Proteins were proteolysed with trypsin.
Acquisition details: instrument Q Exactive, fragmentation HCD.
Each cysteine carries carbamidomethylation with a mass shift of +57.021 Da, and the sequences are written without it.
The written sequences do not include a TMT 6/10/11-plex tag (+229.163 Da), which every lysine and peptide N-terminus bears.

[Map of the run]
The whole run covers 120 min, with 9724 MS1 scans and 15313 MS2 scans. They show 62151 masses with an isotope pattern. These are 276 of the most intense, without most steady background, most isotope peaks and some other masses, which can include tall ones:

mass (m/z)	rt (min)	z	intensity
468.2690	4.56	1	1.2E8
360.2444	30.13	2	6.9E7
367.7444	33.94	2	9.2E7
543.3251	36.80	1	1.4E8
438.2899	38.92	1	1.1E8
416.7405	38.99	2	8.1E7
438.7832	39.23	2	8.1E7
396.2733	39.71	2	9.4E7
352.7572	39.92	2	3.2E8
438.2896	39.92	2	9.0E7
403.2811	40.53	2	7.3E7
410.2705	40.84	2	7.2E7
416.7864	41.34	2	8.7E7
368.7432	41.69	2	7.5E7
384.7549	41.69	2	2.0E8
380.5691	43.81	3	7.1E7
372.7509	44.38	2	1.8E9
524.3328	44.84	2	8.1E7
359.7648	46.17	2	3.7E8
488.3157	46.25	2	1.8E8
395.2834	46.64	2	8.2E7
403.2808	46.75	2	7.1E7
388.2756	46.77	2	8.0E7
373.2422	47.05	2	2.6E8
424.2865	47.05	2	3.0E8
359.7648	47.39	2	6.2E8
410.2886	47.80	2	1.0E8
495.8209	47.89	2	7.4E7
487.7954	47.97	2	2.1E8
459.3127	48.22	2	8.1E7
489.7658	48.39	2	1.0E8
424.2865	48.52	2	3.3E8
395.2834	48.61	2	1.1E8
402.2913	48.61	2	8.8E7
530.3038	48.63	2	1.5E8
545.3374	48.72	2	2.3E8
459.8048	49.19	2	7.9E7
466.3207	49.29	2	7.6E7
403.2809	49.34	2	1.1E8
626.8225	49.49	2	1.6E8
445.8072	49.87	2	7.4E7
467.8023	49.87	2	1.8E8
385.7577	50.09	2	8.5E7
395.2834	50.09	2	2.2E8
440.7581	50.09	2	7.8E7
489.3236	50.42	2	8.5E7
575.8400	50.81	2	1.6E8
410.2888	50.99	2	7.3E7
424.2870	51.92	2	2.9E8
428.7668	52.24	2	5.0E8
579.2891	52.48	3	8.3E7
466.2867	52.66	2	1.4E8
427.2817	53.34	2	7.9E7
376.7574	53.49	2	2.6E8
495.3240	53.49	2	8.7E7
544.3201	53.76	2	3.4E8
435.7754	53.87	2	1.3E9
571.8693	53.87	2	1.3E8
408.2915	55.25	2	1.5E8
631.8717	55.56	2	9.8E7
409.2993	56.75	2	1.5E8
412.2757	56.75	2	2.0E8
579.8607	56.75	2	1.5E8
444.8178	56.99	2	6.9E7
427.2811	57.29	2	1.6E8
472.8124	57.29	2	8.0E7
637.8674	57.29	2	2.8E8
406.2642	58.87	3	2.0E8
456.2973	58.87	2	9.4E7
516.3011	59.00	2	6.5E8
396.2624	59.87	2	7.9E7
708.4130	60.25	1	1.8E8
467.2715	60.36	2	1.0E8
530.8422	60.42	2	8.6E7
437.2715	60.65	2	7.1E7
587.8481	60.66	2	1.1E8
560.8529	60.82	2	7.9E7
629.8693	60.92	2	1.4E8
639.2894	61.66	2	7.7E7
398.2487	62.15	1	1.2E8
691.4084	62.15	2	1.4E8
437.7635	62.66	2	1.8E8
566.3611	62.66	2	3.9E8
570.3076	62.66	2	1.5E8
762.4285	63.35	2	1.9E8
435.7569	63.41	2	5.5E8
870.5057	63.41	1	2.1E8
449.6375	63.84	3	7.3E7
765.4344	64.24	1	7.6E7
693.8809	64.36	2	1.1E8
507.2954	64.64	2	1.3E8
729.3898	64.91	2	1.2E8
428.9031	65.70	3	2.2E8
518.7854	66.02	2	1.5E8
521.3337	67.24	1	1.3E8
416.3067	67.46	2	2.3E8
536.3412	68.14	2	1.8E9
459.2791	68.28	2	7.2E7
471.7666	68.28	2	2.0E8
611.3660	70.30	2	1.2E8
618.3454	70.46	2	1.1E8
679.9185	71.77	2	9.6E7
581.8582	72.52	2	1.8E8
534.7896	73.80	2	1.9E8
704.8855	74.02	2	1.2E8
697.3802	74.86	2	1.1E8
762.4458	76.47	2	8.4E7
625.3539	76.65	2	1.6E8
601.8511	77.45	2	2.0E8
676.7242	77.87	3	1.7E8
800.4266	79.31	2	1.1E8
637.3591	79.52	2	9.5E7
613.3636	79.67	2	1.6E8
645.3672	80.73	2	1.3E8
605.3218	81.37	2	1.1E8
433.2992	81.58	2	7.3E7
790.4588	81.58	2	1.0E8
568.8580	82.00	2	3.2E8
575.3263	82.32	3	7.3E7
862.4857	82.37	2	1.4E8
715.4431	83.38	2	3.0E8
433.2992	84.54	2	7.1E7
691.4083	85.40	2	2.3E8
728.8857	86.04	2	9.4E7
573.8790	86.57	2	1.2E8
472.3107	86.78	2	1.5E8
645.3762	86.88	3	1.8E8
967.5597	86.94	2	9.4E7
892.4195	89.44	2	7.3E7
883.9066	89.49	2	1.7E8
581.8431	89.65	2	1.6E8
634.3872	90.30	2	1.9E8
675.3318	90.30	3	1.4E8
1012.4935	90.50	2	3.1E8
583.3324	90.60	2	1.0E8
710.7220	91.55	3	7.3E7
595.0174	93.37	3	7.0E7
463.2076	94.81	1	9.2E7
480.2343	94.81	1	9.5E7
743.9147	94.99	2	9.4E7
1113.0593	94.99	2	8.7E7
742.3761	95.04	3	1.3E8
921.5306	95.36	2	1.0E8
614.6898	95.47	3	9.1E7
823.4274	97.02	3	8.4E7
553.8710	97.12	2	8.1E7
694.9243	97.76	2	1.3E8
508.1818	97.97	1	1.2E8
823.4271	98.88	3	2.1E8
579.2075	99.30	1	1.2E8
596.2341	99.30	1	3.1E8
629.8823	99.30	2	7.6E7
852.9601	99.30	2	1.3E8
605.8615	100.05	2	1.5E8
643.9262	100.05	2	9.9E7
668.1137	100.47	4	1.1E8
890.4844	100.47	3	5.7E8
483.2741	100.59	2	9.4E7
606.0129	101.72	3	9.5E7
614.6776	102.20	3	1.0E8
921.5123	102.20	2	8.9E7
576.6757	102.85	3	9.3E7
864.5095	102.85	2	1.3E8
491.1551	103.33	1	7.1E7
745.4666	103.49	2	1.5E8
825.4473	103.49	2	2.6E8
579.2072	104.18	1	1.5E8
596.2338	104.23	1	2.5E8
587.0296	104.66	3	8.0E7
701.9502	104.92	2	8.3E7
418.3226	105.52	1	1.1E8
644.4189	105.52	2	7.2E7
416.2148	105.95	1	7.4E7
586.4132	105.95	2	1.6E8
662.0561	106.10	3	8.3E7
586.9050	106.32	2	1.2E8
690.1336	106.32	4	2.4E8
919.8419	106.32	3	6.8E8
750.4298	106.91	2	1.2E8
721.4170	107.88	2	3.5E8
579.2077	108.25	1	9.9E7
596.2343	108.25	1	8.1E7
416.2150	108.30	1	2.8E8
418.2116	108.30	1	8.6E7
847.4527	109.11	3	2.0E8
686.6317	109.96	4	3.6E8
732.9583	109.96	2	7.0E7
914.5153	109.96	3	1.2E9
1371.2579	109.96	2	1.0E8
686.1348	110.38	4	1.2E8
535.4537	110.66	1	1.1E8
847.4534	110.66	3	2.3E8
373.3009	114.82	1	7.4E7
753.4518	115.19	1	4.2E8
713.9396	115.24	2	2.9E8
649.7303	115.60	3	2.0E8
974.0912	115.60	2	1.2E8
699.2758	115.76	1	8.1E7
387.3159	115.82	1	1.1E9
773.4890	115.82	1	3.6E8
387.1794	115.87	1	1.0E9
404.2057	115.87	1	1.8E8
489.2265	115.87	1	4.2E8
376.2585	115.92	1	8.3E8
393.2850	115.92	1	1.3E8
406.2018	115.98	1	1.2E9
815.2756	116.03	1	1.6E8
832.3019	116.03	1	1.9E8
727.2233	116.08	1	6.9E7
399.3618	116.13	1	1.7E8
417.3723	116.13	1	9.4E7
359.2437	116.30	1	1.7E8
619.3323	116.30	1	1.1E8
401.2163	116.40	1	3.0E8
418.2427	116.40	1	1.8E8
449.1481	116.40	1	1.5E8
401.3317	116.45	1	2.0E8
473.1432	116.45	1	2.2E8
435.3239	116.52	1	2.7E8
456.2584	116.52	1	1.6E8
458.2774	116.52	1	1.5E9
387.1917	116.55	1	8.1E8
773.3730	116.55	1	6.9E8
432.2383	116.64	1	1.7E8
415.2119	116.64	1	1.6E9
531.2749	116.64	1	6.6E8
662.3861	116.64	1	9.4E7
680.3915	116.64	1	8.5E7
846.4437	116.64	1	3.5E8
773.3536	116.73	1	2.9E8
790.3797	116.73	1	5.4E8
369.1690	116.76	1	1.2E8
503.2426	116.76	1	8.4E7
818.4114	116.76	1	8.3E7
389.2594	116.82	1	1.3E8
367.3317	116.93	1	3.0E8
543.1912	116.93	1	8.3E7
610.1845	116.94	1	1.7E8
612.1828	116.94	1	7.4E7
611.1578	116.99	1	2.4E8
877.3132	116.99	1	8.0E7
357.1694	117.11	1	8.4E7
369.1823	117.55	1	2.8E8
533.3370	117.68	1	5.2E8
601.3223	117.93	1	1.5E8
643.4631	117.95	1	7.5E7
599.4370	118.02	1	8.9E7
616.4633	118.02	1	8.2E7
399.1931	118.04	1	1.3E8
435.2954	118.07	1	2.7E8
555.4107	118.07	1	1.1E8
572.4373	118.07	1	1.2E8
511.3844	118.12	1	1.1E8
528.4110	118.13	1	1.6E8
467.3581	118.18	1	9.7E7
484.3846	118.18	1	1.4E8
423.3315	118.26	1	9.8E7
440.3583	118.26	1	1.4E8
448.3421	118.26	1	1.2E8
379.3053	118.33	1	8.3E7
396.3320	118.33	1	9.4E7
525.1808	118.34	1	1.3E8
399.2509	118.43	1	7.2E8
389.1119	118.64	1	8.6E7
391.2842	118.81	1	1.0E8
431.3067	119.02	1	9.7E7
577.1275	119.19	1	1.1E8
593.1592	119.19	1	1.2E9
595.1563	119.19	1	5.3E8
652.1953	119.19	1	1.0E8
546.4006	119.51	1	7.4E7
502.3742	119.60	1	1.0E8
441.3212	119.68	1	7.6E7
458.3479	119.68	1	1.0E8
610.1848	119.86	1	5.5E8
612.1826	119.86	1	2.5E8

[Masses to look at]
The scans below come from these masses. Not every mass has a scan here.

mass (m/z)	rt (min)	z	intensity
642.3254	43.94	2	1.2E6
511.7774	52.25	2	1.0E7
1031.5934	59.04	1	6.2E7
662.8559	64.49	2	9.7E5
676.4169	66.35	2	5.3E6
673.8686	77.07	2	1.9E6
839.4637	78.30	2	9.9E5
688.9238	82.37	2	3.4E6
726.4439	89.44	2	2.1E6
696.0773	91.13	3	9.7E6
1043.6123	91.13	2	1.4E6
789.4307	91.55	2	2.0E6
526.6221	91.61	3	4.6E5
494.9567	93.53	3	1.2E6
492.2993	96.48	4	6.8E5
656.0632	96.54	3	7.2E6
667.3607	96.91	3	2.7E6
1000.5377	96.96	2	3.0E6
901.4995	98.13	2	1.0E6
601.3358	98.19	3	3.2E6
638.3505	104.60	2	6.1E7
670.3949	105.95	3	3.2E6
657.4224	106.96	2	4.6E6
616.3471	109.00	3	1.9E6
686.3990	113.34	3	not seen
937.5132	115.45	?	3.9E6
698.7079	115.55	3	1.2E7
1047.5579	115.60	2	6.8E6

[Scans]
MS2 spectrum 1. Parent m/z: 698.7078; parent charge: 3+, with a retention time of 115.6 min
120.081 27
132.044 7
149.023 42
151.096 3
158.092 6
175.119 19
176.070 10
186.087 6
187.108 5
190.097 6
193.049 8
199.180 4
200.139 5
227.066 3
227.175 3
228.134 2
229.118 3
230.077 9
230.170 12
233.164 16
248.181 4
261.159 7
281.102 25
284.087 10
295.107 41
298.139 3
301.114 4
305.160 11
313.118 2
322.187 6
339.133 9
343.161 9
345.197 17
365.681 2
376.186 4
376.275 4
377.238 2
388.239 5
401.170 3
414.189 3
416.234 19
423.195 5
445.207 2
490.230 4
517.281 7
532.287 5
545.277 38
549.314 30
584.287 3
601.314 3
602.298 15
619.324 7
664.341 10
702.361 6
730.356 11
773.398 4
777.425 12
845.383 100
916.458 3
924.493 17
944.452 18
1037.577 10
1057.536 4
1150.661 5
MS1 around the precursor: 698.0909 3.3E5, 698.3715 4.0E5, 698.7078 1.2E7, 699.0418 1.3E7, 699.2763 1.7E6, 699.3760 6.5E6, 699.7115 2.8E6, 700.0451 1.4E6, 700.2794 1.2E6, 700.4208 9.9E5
Candidate: DAEGQDVLLFIDNIFR (99%)
Marked peaks: 175.119 y1 | 322.187 y2 | 549.314 y4 | 664.341 y5 | 777.425 y6 | 924.493 y7 | 1037.577 y8 | 1150.661 y9 | 345.197 b1 | 416.234 b2 | 545.277 b3 | 602.298 b4 | 730.356 b5 | 845.383 b6 | 944.452 b7 | 1057.536 b8 | 158.092 y1-NH3 | 305.160 y2-NH3 | 532.287 y4-NH3 | 584.287 b4-H2O | 388.239 a2 | 517.281 a3 | 702.361 a5 | 916.458 a7 | 186.087 int GQ | 199.180 int LL-CO | 200.139 int NI-CO | 227.175 int LL | 228.134 int NI | 229.118 int ID | 230.077 int DN | 233.164 int LF-CO | 261.159 int LF | 301.114 int GQD | 343.161 int QDV | 376.186 int FID | 490.230 int FIDN | 120.081 immonium F | 230.170 tag ion

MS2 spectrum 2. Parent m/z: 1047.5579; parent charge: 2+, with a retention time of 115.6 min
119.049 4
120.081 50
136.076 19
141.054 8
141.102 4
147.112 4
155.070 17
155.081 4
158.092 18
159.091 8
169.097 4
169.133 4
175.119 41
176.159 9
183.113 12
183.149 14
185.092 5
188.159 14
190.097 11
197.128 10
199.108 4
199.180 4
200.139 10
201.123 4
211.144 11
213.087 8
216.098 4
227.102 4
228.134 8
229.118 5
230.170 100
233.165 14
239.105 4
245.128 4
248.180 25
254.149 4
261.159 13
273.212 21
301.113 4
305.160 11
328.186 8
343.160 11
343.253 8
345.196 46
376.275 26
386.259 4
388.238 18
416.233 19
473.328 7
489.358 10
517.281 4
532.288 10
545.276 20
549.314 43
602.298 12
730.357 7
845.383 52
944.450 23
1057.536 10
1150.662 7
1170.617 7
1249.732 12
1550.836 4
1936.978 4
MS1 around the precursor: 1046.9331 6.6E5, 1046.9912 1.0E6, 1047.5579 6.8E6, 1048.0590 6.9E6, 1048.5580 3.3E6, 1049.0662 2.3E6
The same neutral mass as scan 1, in a different charge state and at about the same time. The peaks in common include scan 1's b4, b5, b6, b7, b8, y1, y4 and y9.
Candidate: DAEGQDVLLFIDNIFR (99%)
Marked peaks: 175.119 y1 | 549.314 y4 | 1150.662 y9 | 1249.732 y10 | 345.196 b1 | 416.233 b2 | 545.276 b3 | 602.298 b4 | 730.357 b5 | 845.383 b6 | 944.450 b7 | 1057.536 b8 | 1170.617 b9 | 158.092 y1-NH3 | 305.160 y2-NH3 | 532.288 y4-NH3 | 388.238 a2 | 517.281 a3 | 200.139 int NI-CO | 201.123 int ID-CO | 228.134 int NI | 229.118 int ID | 233.165 int LF-CO | 261.159 int LF | 301.113 int GQD | 328.186 int DVL | 343.160 int QDV | 120.081 immonium F | 230.170 tag ion

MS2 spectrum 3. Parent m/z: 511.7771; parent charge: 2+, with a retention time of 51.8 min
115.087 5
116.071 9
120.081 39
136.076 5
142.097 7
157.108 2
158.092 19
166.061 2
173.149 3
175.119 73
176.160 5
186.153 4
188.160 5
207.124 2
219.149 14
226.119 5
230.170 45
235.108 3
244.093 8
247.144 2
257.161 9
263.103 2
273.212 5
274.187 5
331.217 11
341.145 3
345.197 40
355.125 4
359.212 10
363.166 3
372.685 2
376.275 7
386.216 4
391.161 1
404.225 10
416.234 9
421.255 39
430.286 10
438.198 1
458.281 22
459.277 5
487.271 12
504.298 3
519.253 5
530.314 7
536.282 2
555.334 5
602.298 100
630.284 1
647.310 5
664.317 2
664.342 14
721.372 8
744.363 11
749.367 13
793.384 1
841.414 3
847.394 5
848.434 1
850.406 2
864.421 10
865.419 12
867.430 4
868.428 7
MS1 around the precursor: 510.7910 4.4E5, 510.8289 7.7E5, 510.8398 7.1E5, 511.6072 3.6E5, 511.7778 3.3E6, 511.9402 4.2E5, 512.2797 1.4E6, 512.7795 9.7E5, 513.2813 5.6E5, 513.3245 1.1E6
Candidate: EGADFVR (99%)
Marked peaks: 175.119 y1 | 274.187 y2 | 421.255 y3 | 536.282 y4 | 664.342 y6 | 359.212 b1 | 416.234 b2 | 487.271 b3 | 602.298 b4 | 749.367 b5 | 848.434 b6 | 157.108 y1-H2O | 158.092 y1-NH3 | 257.161 y2-NH3 | 404.225 y3-NH3 | 519.253 y4-NH3 | 647.310 y6-NH3 | 331.217 a1 | 459.277 a3 | 721.372 a5 | 219.149 int FV-CO | 235.108 int DF-CO | 244.093 int GAD | 247.144 int FV | 263.103 int DF | 391.161 int GADF | 120.081 immonium F | 230.170 tag ion

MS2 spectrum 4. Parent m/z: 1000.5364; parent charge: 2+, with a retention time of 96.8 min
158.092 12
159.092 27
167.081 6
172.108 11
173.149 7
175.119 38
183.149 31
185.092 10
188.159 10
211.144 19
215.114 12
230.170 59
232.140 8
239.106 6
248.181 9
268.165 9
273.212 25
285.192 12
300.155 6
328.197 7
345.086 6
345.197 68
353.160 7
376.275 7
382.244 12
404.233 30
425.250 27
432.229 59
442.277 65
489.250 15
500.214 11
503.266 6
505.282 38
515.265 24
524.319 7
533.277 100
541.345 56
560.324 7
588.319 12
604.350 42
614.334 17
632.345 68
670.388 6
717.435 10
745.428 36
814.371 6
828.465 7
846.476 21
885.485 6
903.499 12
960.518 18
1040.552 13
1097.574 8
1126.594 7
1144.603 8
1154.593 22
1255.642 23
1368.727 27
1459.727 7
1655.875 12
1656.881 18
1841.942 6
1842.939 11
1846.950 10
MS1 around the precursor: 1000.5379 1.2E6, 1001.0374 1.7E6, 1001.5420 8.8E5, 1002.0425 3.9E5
Candidate: DSTVITGGPSWEVPLGR (99%)
Marked peaks: 175.119 y1 | 232.140 y2 | 442.277 y4 | 541.345 y5 | 670.388 y6 | 1040.552 y9 | 1097.574 y10 | 1154.593 y11 | 1255.642 y12 | 1368.727 y13 | 345.197 b1 | 432.229 b2 | 533.277 b3 | 632.345 b4 | 745.428 b5 | 846.476 b6 | 903.499 b7 | 960.518 b8 | 1144.603 b10 | 1459.727 b12 | 158.092 y1-NH3 | 215.114 y2-NH3 | 328.197 y3-NH3 | 425.250 y4-NH3 | 524.319 y5-NH3 | 515.265 b3-H2O | 614.334 b4-H2O | 828.465 b6-H2O | 885.485 b7-H2O | 1126.594 b10-H2O | 404.233 a2 | 505.282 a3 | 604.350 a4 | 717.435 a5 | 167.081 int PS-H2O | 183.149 int PL-CO | 185.092 int PS | 211.144 int PL | 268.165 int PLG | 500.214 int PSWE | 159.092 immonium W | 230.170 tag ion

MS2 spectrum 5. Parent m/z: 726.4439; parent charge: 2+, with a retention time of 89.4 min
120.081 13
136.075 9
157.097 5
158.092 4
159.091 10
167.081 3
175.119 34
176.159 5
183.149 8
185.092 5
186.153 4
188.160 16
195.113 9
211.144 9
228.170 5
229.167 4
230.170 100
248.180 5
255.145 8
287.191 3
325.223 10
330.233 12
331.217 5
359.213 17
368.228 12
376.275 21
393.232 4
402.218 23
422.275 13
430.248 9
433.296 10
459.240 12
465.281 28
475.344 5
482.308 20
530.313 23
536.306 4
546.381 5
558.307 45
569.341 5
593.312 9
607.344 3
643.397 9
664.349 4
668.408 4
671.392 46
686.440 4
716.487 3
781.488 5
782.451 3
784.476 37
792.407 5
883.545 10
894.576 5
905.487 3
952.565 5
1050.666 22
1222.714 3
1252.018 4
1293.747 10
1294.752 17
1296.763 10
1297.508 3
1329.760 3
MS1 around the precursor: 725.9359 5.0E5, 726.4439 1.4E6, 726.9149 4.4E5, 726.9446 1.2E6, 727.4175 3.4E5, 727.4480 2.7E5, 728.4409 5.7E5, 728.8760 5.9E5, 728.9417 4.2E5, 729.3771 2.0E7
Candidate: GDGVILVSPPLR (99%)
Marked peaks: 175.119 y1 | 482.308 y4 | 569.341 y5 | 668.408 y6 | 781.488 y7 | 894.576 y8 | 1050.666 y10 | 287.191 b1 | 402.218 b2 | 459.240 b3 | 558.307 b4 | 671.392 b5 | 784.476 b6 | 883.545 b7 | 158.092 y1-NH3 | 368.228 y3-NH3 | 465.281 y4-NH3 | 952.565 b8-H2O | 530.313 a4 | 643.397 a5 | 157.097 int GV | 167.081 int SP-H2O | 183.149 int PL-CO | 185.092 int SP | 195.113 int PP | 211.144 int PL | 230.170 tag ion

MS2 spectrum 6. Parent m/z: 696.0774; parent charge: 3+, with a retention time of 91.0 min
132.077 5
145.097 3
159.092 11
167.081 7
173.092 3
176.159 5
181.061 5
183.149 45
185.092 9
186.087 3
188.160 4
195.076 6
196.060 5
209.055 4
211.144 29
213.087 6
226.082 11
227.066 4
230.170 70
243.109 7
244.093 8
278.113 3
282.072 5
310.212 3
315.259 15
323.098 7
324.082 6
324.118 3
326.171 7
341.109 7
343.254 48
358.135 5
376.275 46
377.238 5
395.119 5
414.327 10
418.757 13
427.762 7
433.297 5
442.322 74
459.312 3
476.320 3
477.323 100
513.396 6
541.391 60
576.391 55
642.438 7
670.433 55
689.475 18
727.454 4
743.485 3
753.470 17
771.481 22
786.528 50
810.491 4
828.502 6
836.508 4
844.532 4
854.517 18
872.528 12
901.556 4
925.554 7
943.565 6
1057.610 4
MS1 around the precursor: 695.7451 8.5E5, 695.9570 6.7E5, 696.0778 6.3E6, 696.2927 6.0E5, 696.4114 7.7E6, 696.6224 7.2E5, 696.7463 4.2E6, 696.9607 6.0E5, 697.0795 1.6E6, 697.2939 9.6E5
Candidate: LVVETTANQDPLVTK (99%)
Marked peaks: 376.275 y1 | 477.323 y2 | 576.391 y3 | 689.475 y4 | 786.528 y5 | 901.556 y6 | 343.254 b1 | 442.322 b2 | 541.391 b3 | 670.433 b4 | 771.481 b5 | 872.528 b6 | 943.565 b7 | 1057.610 b8 | 459.312 y2-H2O | 753.470 b5-H2O | 854.517 b6-H2O | 925.554 b7-H2O | 315.259 a1 | 414.327 a2 | 513.396 a3 | 642.438 a4 | 743.485 a5 | 844.532 a6 | 145.097 int TA-CO | 173.092 int TA | 183.149 int PL-CO | 185.092 int DP-CO | 186.087 int AN | 211.144 int PL | 213.087 int DP | 243.109 int NQ | 244.093 int QD | 310.212 int PLV | 326.171 int DPL | 358.135 int NQD | 230.170 tag ion

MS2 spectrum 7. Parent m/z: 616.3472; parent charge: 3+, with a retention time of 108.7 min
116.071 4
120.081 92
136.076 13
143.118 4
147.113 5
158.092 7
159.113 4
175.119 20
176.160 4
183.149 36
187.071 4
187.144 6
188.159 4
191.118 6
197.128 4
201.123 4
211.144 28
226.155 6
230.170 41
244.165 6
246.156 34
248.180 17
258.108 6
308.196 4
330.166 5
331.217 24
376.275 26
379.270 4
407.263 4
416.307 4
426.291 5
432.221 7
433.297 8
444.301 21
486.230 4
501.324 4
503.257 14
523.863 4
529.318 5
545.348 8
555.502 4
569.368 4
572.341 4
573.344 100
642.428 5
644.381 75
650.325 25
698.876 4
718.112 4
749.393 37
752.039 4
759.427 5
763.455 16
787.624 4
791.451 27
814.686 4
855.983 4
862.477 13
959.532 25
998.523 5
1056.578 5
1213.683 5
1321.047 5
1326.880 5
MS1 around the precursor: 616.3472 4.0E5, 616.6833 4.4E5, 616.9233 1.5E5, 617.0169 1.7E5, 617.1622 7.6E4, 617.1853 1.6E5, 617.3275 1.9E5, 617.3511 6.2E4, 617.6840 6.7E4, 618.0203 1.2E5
Candidate: TIEAFPPIVFAGEAR (99%)
Marked peaks: 175.119 y1 | 246.156 y2 | 432.221 y4 | 503.257 y5 | 650.325 y6 | 749.393 y7 | 862.477 y8 | 959.532 y9 | 1056.578 y10 | 331.217 b1 | 444.301 b2 | 573.344 b3 | 644.381 b4 | 791.451 b5 | 158.092 y1-NH3 | 486.230 y5-NH3 | 426.291 b2-H2O | 416.307 a2 | 545.348 a3 | 763.455 a5 | 183.149 int PI-CO | 187.071 int GE | 211.144 int PI | 258.108 int AGE | 308.196 int PPI | 407.263 int PPIV | 120.081 immonium F | 230.170 tag ion

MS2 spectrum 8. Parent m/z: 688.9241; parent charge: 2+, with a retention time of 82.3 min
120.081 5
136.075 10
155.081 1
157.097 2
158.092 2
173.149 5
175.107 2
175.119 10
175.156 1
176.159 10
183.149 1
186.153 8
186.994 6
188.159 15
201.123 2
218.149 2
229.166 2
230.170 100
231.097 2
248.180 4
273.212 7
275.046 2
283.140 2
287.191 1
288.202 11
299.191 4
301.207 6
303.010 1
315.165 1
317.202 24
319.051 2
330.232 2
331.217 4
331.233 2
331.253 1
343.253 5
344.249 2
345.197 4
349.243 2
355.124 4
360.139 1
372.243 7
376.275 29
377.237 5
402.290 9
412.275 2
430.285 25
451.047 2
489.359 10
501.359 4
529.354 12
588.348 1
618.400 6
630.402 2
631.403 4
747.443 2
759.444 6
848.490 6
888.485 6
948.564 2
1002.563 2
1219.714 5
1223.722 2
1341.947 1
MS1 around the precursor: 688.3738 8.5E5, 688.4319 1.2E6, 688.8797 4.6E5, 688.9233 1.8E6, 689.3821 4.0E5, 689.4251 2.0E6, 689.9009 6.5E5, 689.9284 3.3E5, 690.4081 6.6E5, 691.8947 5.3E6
Candidate: SLVTEELK (95%)
Marked peaks: 376.275 y1 | 489.359 y2 | 618.400 y3 | 747.443 y4 | 848.490 y5 | 317.202 b1 | 430.285 b2 | 529.354 b3 | 630.402 b4 | 759.444 b5 | 888.485 b6 | 412.275 b2-H2O | 402.290 a2 | 501.359 a3 | 360.139 int TEE | 230.170 tag ion

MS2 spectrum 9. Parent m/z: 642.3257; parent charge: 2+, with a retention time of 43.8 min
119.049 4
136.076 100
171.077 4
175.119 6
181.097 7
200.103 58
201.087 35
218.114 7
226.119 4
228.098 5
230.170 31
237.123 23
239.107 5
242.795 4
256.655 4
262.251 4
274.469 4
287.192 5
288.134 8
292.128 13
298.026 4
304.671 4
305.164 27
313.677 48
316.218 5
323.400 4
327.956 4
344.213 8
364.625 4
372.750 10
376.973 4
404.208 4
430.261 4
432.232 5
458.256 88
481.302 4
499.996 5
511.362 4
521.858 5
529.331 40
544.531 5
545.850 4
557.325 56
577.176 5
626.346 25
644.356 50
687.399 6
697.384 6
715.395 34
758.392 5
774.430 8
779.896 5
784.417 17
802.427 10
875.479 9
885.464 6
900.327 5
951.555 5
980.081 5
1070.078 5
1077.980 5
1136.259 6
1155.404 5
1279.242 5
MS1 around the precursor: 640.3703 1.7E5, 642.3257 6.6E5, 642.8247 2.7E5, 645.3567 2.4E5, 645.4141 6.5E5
Candidate: GGNVSASTYQA (99%)
Marked peaks: 218.114 y2 | 287.192 b1 | 344.213 b2 | 458.256 b3 | 557.325 b4 | 644.356 b5 | 715.395 b6 | 802.427 b7 | 200.103 y2-H2O | 201.087 y2-NH3 | 626.346 b5-H2O | 697.384 b6-H2O | 784.417 b7-H2O | 885.464 b8-H2O | 316.218 a2 | 430.261 a3 | 529.331 a4 | 687.399 a6 | 774.430 a7 | 292.128 int YQ | 136.076 immonium Y | 230.170 tag ion

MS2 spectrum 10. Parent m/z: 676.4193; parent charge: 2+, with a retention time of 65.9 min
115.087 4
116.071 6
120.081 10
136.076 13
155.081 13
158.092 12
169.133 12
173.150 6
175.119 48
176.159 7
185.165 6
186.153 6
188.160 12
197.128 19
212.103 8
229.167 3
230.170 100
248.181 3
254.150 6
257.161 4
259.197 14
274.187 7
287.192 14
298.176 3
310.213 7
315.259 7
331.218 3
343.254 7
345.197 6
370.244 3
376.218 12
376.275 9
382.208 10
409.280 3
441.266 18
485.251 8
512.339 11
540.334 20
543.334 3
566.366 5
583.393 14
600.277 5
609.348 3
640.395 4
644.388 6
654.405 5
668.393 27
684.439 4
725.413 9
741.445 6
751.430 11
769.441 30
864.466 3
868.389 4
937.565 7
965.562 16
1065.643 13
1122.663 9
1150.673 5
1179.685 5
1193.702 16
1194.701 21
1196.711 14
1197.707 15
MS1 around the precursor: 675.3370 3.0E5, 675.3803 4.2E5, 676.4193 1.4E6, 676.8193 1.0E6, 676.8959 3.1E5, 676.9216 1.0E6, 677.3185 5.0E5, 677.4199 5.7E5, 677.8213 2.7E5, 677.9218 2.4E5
Candidate: GPGVQTPVIVR (99%)
Marked peaks: 175.119 y1 | 274.187 y2 | 583.393 y5 | 684.439 y6 | 1065.643 y10 | 287.192 b1 | 441.266 b3 | 540.334 b4 | 668.393 b5 | 769.441 b6 | 965.562 b8 | 158.092 y1-NH3 | 257.161 y2-NH3 | 370.244 y3-NH3 | 566.366 y5-NH3 | 751.430 b6-H2O | 259.197 a1 | 512.339 a4 | 640.395 a5 | 741.445 a6 | 937.565 a8 | 254.150 int PGV | 298.176 int TPV | 310.213 int PVI | 382.208 int PGVQ | 409.280 int PVIV | 230.170 tag ion

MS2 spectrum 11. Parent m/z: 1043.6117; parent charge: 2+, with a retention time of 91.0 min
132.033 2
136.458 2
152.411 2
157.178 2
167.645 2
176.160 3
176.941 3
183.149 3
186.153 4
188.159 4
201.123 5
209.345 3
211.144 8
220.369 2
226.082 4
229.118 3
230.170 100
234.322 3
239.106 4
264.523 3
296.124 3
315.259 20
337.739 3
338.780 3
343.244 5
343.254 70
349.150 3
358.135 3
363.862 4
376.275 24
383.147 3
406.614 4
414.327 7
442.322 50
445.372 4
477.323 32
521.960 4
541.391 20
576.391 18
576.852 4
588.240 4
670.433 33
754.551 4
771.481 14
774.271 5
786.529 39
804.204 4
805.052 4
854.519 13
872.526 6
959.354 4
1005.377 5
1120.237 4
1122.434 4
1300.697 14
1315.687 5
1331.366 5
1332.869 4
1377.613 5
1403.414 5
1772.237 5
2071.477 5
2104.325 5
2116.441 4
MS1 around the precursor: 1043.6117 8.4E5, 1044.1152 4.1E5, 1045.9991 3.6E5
The same neutral mass as scan 6, in a different charge state and at about the same time. Shared peaks include that scan's b3, b4, b5, b6, y1, y2, y3 and y5.
Candidate: LVVETTANQDPLVTK (99%)
Marked peaks: 376.275 y1 | 477.323 y2 | 576.391 y3 | 786.529 y5 | 343.254 b1 | 442.322 b2 | 541.391 b3 | 670.433 b4 | 771.481 b5 | 872.526 b6 | 1300.697 b10 | 854.519 b6-H2O | 315.259 a1 | 414.327 a2 | 183.149 int PL-CO | 201.123 int VT | 211.144 int PL | 229.118 int VE | 358.135 int NQD | 230.170 tag ion

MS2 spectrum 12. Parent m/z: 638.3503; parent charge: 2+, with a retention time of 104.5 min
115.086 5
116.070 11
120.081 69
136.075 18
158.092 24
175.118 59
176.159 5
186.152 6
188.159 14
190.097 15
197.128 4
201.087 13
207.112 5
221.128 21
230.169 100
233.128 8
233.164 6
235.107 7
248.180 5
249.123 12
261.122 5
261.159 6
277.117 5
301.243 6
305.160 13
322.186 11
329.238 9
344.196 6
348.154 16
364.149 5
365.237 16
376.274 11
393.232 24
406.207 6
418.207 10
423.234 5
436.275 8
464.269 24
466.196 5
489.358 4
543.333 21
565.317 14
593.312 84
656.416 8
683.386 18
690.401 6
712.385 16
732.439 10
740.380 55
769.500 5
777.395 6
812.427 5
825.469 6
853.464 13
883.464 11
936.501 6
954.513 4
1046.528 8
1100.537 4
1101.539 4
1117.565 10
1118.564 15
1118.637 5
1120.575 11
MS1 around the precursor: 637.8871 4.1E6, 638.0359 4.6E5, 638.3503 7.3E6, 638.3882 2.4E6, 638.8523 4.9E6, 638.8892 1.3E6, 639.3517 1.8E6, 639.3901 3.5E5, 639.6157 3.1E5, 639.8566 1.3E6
Candidate: YAEFLTFR (99%)
Marked peaks: 175.118 y1 | 322.186 y2 | 423.234 y3 | 683.386 y5 | 812.427 y6 | 883.464 y7 | 393.232 b1 | 464.269 b2 | 593.312 b3 | 740.380 b4 | 853.464 b5 | 954.513 b6 | 158.092 y1-NH3 | 305.160 y2-NH3 | 406.207 y3-NH3 | 936.501 b6-H2O | 365.237 a1 | 436.275 a2 | 565.317 a3 | 712.385 a4 | 825.469 a5 | 201.087 int AE | 221.128 int TF-CO | 233.164 int FL-CO | 249.123 int TF | 261.159 int FL | 277.117 int EF | 348.154 int AEF | 120.081 immonium F | 136.075 immonium Y | 230.169 tag ion

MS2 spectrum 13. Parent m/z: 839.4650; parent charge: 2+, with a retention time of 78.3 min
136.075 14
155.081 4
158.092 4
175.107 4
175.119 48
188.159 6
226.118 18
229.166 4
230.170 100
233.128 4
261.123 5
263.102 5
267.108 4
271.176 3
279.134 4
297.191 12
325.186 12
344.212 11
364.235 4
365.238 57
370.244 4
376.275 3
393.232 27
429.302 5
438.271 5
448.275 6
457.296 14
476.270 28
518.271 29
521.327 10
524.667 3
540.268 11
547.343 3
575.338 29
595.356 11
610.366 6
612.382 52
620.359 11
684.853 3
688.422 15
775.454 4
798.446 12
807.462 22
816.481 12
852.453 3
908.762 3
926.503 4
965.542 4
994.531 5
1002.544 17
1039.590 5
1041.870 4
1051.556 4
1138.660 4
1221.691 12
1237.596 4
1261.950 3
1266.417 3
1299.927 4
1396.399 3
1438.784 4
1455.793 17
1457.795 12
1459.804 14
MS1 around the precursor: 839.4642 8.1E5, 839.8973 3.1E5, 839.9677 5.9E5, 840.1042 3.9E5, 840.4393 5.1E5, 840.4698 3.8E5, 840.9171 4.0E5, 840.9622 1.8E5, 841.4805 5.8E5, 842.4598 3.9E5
Candidate: YM[Oxidation]VIQGEPGAVIR (99%)
Marked peaks: 175.119 y1 | 612.382 y6 | 798.446 y8 | 926.503 y9 | 1039.590 y10 | 1138.660 y11 | 393.232 b1 | 540.268 b2 | 158.092 y1-NH3 | 271.176 y2-NH3 | 370.244 y3-NH3 | 595.356 y6-NH3 | 1221.691 y12-CH4SO | 476.270 b2-CH4SO | 575.338 b3-CH4SO | 688.422 b4-CH4SO | 816.481 b5-CH4SO | 1002.544 b7-CH4SO | 365.238 a1 | 807.462 precursor-CH4SO^2+ | 226.118 int PGA | 325.186 int PGAV | 438.271 int PGAVI | 136.075 immonium Y | 230.170 tag ion

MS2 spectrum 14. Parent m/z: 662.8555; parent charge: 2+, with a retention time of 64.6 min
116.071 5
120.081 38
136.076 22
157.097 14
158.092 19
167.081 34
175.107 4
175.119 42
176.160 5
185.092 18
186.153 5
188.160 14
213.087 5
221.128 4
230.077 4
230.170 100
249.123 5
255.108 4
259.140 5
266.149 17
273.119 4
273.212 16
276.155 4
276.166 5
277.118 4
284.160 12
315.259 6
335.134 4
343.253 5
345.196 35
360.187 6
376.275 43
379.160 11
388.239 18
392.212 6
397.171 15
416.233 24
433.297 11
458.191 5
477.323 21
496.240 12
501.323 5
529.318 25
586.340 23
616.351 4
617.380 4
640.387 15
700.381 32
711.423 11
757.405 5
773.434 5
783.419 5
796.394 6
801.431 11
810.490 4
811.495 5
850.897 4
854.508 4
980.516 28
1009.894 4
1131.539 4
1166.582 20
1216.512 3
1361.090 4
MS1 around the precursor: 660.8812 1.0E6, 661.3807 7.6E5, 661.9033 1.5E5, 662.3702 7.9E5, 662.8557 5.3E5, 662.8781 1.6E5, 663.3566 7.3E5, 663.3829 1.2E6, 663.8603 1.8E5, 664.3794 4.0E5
Candidate: DALGNTFTTR (99%)
Marked peaks: 175.119 y1 | 276.166 y2 | 796.394 y7 | 980.516 y9 | 345.196 b1 | 416.233 b2 | 529.318 b3 | 586.340 b4 | 700.381 b5 | 801.431 b6 | 158.092 y1-NH3 | 259.140 y2-NH3 | 360.187 y3-NH3 | 783.419 b6-H2O | 388.239 a2 | 501.323 a3 | 773.434 a6 | 255.108 int GNT-H2O | 273.119 int GNT | 120.081 immonium F | 230.170 tag ion

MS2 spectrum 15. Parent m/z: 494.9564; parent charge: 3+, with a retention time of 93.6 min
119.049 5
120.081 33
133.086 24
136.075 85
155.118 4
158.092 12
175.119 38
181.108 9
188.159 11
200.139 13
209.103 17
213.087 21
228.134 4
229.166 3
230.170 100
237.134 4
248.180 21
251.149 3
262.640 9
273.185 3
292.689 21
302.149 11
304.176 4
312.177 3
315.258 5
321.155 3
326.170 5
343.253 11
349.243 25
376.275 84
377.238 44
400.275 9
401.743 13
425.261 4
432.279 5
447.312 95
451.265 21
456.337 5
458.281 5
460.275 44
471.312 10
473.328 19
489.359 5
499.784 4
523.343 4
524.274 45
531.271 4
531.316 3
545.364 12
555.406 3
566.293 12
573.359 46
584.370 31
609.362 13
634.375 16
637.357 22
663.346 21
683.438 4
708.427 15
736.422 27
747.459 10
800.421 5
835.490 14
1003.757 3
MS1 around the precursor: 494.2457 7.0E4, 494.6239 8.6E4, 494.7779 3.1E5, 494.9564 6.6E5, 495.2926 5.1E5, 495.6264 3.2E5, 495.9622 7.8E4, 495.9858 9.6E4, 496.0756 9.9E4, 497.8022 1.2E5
Candidate: FM[Oxidation]IYVHAK (99%)
Marked peaks: 376.275 y1 | 447.312 y2 | 584.370 y3 | 292.689 y3^2+ | 683.438 y4 | 377.238 b1 | 524.274 b2 | 637.357 b3 | 800.421 b4 | 460.275 b2-CH4SO | 573.359 b3-CH4SO | 736.422 b4-CH4SO | 835.490 b5-CH4SO | 349.243 a1 | 609.362 a3 | 181.108 int HA-CO | 209.103 int HA | 237.134 int VH | 120.081 immonium F | 136.075 immonium Y | 230.170 tag ion

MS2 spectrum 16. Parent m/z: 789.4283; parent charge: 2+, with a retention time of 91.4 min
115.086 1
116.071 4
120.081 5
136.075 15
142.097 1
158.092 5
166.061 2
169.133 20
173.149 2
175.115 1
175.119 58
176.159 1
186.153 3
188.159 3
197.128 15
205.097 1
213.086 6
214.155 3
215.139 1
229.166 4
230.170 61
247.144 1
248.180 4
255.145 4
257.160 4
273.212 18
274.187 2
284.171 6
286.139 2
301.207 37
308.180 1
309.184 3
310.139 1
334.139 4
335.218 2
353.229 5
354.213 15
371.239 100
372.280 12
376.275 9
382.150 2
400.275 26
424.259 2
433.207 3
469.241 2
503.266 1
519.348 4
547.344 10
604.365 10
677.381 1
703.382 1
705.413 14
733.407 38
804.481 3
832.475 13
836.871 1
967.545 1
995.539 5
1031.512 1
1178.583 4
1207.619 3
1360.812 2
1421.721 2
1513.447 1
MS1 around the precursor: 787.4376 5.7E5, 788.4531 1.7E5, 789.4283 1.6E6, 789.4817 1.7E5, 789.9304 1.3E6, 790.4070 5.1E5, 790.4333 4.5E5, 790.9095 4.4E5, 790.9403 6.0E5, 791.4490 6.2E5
Candidate: AVFGEVYPDPVR (99%)
Marked peaks: 175.119 y1 | 274.187 y2 | 371.239 y3 | 1031.512 y9 | 1178.583 y10 | 301.207 b1 | 400.275 b2 | 547.344 b3 | 604.365 b4 | 733.407 b5 | 832.475 b6 | 995.539 b7 | 1207.619 b9 | 158.092 y1-NH3 | 257.160 y2-NH3 | 353.229 y3-H2O | 354.213 y3-NH3 | 469.241 y4-NH3 | 273.212 a1 | 372.280 a2 | 519.348 a3 | 705.413 a5 | 804.481 a6 | 967.545 a7 | 169.133 int PV-CO | 197.128 int PV | 205.097 int FG | 213.086 int PD | 247.144 int VF | 286.139 int GEV | 310.139 int PDP | 334.139 int FGE | 433.207 int VFGE | 120.081 immonium F | 136.075 immonium Y | 230.170 tag ion

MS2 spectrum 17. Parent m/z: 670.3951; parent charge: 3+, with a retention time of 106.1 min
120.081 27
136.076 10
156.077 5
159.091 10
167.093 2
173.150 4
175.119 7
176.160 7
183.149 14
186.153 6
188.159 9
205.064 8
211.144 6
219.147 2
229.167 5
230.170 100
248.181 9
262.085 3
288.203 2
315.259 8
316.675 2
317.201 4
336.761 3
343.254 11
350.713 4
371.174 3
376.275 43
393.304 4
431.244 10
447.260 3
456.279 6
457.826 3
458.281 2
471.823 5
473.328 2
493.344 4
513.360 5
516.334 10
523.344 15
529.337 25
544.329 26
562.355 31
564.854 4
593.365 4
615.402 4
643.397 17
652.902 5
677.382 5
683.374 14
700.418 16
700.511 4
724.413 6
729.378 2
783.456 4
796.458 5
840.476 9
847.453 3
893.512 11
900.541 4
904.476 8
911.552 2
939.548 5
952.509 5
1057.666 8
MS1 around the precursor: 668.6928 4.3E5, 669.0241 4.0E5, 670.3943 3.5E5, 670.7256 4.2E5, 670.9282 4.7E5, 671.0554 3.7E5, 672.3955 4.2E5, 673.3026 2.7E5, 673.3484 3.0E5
Candidate: SNLVGMGIIPLCFK via the M+2 peak (99%)
Marked peaks: 376.275 y1 | 523.344 y2 | 683.374 y3 | 796.458 y4 | 893.512 y5 | 447.260 y5^2+ | 317.201 b1 | 431.244 b2 | 544.329 b3 | 643.397 b4 | 700.418 b5 | 516.334 a3 | 615.402 a4 | 371.174 int PLC | 120.081 immonium F | 230.170 tag ion

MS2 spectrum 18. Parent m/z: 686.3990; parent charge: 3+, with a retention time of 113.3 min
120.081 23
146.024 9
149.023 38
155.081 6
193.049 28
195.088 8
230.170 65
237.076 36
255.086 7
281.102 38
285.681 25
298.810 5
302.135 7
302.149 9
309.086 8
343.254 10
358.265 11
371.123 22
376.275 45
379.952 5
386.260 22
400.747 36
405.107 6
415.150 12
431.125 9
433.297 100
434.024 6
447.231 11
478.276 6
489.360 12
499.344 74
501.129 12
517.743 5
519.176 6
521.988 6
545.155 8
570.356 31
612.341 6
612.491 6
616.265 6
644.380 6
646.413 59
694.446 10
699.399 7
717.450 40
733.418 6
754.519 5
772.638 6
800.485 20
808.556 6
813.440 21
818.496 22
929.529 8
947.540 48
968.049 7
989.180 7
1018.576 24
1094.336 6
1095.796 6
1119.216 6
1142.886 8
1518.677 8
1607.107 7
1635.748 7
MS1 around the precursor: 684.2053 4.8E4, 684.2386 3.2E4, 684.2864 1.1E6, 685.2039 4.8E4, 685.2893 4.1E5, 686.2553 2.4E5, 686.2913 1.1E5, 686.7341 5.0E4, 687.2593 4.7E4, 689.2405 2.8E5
Candidate: GVLFATEALLNEHGK (99%)
Marked peaks: 376.275 y1 | 433.297 y2 | 570.356 y3 | 285.681 y3^2+ | 699.399 y4 | 813.440 y5 | 386.260 b2 | 499.344 b3 | 646.413 b4 | 717.450 b5 | 818.496 b6 | 947.540 b7 | 1018.576 b8 | 800.485 b6-H2O | 929.529 b7-H2O | 358.265 a2 | 195.088 int HG | 302.135 int ATE | 120.081 immonium F | 230.170 tag ion

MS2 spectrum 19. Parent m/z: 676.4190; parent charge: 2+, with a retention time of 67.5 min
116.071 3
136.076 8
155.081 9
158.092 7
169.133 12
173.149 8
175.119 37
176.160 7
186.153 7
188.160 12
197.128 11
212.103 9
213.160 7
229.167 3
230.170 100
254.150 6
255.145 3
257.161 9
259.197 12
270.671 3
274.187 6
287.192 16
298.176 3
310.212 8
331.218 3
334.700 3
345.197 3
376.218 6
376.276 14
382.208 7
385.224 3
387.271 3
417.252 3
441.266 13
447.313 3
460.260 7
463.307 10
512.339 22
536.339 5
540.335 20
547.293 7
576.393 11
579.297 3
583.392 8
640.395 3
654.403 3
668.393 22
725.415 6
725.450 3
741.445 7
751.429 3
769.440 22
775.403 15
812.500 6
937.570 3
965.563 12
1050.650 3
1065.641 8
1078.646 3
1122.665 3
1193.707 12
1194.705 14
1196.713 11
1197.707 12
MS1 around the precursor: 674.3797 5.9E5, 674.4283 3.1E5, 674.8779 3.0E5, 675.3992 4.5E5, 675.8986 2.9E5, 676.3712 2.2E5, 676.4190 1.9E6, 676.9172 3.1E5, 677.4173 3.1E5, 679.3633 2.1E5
The same precursor as scan 10, but 2 min later. The peaks in common include that scan's b4, b5, b6, b8, y1, y2, y5 and y10.
Candidate: GPGVQTPVIVR (99%)
Marked peaks: 175.119 y1 | 274.187 y2 | 387.271 y3 | 583.392 y5 | 812.500 y7 | 1065.641 y10 | 287.192 b1 | 441.266 b3 | 540.335 b4 | 668.393 b5 | 769.440 b6 | 965.563 b8 | 1078.646 b9 | 158.092 y1-NH3 | 257.161 y2-NH3 | 751.429 b6-H2O | 259.197 a1 | 512.339 a4 | 640.395 a5 | 741.445 a6 | 937.570 a8 | 1050.650 a9 | 254.150 int PGV | 298.176 int TPV | 310.212 int PVI | 382.208 int PGVQ | 230.170 tag ion

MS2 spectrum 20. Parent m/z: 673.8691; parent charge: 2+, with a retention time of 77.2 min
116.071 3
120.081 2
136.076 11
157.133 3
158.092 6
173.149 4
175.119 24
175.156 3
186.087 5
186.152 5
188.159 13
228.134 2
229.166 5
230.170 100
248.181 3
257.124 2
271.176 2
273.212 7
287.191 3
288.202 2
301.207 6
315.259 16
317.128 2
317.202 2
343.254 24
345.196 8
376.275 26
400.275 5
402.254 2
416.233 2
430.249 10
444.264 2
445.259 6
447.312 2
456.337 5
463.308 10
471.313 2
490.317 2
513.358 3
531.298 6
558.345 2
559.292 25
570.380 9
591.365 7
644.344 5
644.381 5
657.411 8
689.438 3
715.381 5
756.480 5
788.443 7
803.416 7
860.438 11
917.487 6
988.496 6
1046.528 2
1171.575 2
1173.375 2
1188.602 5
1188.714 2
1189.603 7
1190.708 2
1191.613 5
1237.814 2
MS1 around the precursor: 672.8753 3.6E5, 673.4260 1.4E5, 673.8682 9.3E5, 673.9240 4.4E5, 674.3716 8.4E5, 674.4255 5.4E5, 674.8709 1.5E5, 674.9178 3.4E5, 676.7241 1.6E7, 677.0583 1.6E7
Candidate: AEEIMGQAIR (99%)
Marked peaks: 175.119 y1 | 288.202 y2 | 788.443 y7 | 917.487 y8 | 1046.528 y9 | 301.207 b1 | 430.249 b2 | 559.292 b3 | 803.416 b5 | 860.438 b6 | 988.496 b7 | 158.092 y1-NH3 | 271.176 y2-NH3 | 273.212 a1 | 402.254 a2 | 531.298 a3 | 257.124 int GQA | 317.128 int MGQ | 230.170 tag ion

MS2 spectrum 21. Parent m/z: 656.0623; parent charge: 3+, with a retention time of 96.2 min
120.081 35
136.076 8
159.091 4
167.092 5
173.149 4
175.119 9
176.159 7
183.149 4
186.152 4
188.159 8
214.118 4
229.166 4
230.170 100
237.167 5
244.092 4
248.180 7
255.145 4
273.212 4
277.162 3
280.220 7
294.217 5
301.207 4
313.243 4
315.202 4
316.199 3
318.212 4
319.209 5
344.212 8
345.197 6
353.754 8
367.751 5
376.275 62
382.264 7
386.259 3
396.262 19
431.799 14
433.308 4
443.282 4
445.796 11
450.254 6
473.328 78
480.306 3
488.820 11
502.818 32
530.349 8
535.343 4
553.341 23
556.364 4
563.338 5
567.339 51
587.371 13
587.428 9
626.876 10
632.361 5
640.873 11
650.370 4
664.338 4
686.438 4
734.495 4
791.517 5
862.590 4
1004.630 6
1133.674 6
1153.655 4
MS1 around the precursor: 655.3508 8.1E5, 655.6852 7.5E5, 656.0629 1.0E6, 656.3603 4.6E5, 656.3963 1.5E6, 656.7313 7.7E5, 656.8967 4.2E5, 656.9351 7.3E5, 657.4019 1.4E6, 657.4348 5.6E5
Candidate: KFGVNEFVNPK (99%)
Marked peaks: 376.275 y1 | 473.328 y2 | 237.167 y2^2+ | 587.371 y3 | 686.438 y4 | 587.428 b1 | 294.217 b1^2+ | 734.495 b2 | 367.751 b2^2+ | 791.517 b3 | 396.262 b3^2+ | 445.796 b4^2+ | 1004.630 b5 | 502.818 b5^2+ | 1133.674 b6 | 567.339 b6^2+ | 640.873 b7^2+ | 632.361 b7-NH3^2+ | 214.118 int VN | 244.092 int NE | 120.081 immonium F | 230.170 tag ion

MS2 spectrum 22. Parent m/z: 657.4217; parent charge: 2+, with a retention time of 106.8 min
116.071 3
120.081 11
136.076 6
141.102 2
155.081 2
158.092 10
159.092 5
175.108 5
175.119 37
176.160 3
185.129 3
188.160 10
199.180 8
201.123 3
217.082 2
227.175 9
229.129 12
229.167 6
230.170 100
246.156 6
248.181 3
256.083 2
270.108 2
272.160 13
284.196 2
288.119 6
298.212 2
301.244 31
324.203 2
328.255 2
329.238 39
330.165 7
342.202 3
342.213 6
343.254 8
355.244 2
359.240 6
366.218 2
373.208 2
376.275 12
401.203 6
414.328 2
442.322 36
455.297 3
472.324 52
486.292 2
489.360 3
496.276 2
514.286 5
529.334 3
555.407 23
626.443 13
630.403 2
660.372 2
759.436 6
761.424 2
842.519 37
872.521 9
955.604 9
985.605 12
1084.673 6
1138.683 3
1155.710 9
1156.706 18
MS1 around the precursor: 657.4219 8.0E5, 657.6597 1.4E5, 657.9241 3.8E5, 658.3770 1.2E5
Candidate: VLIATDLLAR (99%)
Marked peaks: 175.119 y1 | 246.156 y2 | 359.240 y3 | 472.324 y4 | 759.436 y7 | 872.521 y8 | 985.605 y9 | 329.238 b1 | 442.322 b2 | 555.407 b3 | 626.443 b4 | 842.519 b6 | 955.604 b7 | 158.092 y1-NH3 | 229.129 y2-NH3 | 342.213 y3-NH3 | 455.297 y4-NH3 | 301.244 a1 | 414.328 a2 | 185.129 int IA | 199.180 int LI-CO | 217.082 int TD | 227.175 int LI | 270.108 int ATD-H2O | 288.119 int ATD | 298.212 int LIA | 330.165 int TDL | 342.202 int DLL | 401.203 int IATD | 230.170 tag ion

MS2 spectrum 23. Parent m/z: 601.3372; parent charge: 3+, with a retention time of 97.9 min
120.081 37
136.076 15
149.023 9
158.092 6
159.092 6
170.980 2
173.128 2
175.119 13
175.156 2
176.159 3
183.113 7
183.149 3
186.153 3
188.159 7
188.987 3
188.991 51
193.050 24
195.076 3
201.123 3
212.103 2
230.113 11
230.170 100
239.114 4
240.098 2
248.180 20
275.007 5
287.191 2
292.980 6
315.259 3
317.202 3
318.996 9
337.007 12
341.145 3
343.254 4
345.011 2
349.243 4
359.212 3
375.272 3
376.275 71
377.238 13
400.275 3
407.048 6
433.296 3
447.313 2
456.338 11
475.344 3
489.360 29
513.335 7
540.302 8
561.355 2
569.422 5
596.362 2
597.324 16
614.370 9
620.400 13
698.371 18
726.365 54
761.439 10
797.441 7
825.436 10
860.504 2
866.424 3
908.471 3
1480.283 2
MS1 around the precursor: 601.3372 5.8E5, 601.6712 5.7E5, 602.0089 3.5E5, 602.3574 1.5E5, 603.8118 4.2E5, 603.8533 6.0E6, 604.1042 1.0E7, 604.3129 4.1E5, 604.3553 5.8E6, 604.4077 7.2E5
Candidate: FYGEVTQQMLK (99%)
Marked peaks: 376.275 y1 | 489.360 y2 | 620.400 y3 | 377.238 b1 | 540.302 b2 | 597.324 b3 | 726.365 b4 | 825.436 b5 | 908.471 b6-H2O | 349.243 a1 | 698.371 a4 | 797.441 a5 | 120.081 immonium F | 136.076 immonium Y | 230.170 tag ion

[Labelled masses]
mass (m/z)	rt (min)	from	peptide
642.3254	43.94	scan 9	GGNVSASTYQA
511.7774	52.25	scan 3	EGADFVR
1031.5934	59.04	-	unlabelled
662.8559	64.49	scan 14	DALGNTFTTR
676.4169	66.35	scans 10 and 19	GPGVQTPVIVR
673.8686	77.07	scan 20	AEEIMGQAIR
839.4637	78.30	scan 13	YM[Oxidation]VIQGEPGAVIR
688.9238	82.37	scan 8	SLVTEELK
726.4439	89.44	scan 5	GDGVILVSPPLR
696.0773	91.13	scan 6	LVVETTANQDPLVTK
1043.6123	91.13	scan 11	LVVETTANQDPLVTK
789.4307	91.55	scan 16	AVFGEVYPDPVR
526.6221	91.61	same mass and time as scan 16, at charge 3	AVFGEVYPDPVR
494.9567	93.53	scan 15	FM[Oxidation]IYVHAK
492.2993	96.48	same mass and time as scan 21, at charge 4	KFGVNEFVNPK
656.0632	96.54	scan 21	KFGVNEFVNPK
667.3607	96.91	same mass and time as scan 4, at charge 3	DSTVITGGPSWEVPLGR
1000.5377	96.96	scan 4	DSTVITGGPSWEVPLGR
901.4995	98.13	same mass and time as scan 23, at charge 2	FYGEVTQQMLK
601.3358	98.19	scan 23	FYGEVTQQMLK
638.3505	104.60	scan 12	YAEFLTFR
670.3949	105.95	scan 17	SNLVGMGIIPLCFK via the M+2 peak
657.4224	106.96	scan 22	VLIATDLLAR
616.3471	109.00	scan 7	TIEAFPPIVFAGEAR
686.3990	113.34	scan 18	GVLFATEALLNEHGK
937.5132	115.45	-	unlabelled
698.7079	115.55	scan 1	DAEGQDVLLFIDNIFR
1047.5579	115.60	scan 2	DAEGQDVLLFIDNIFR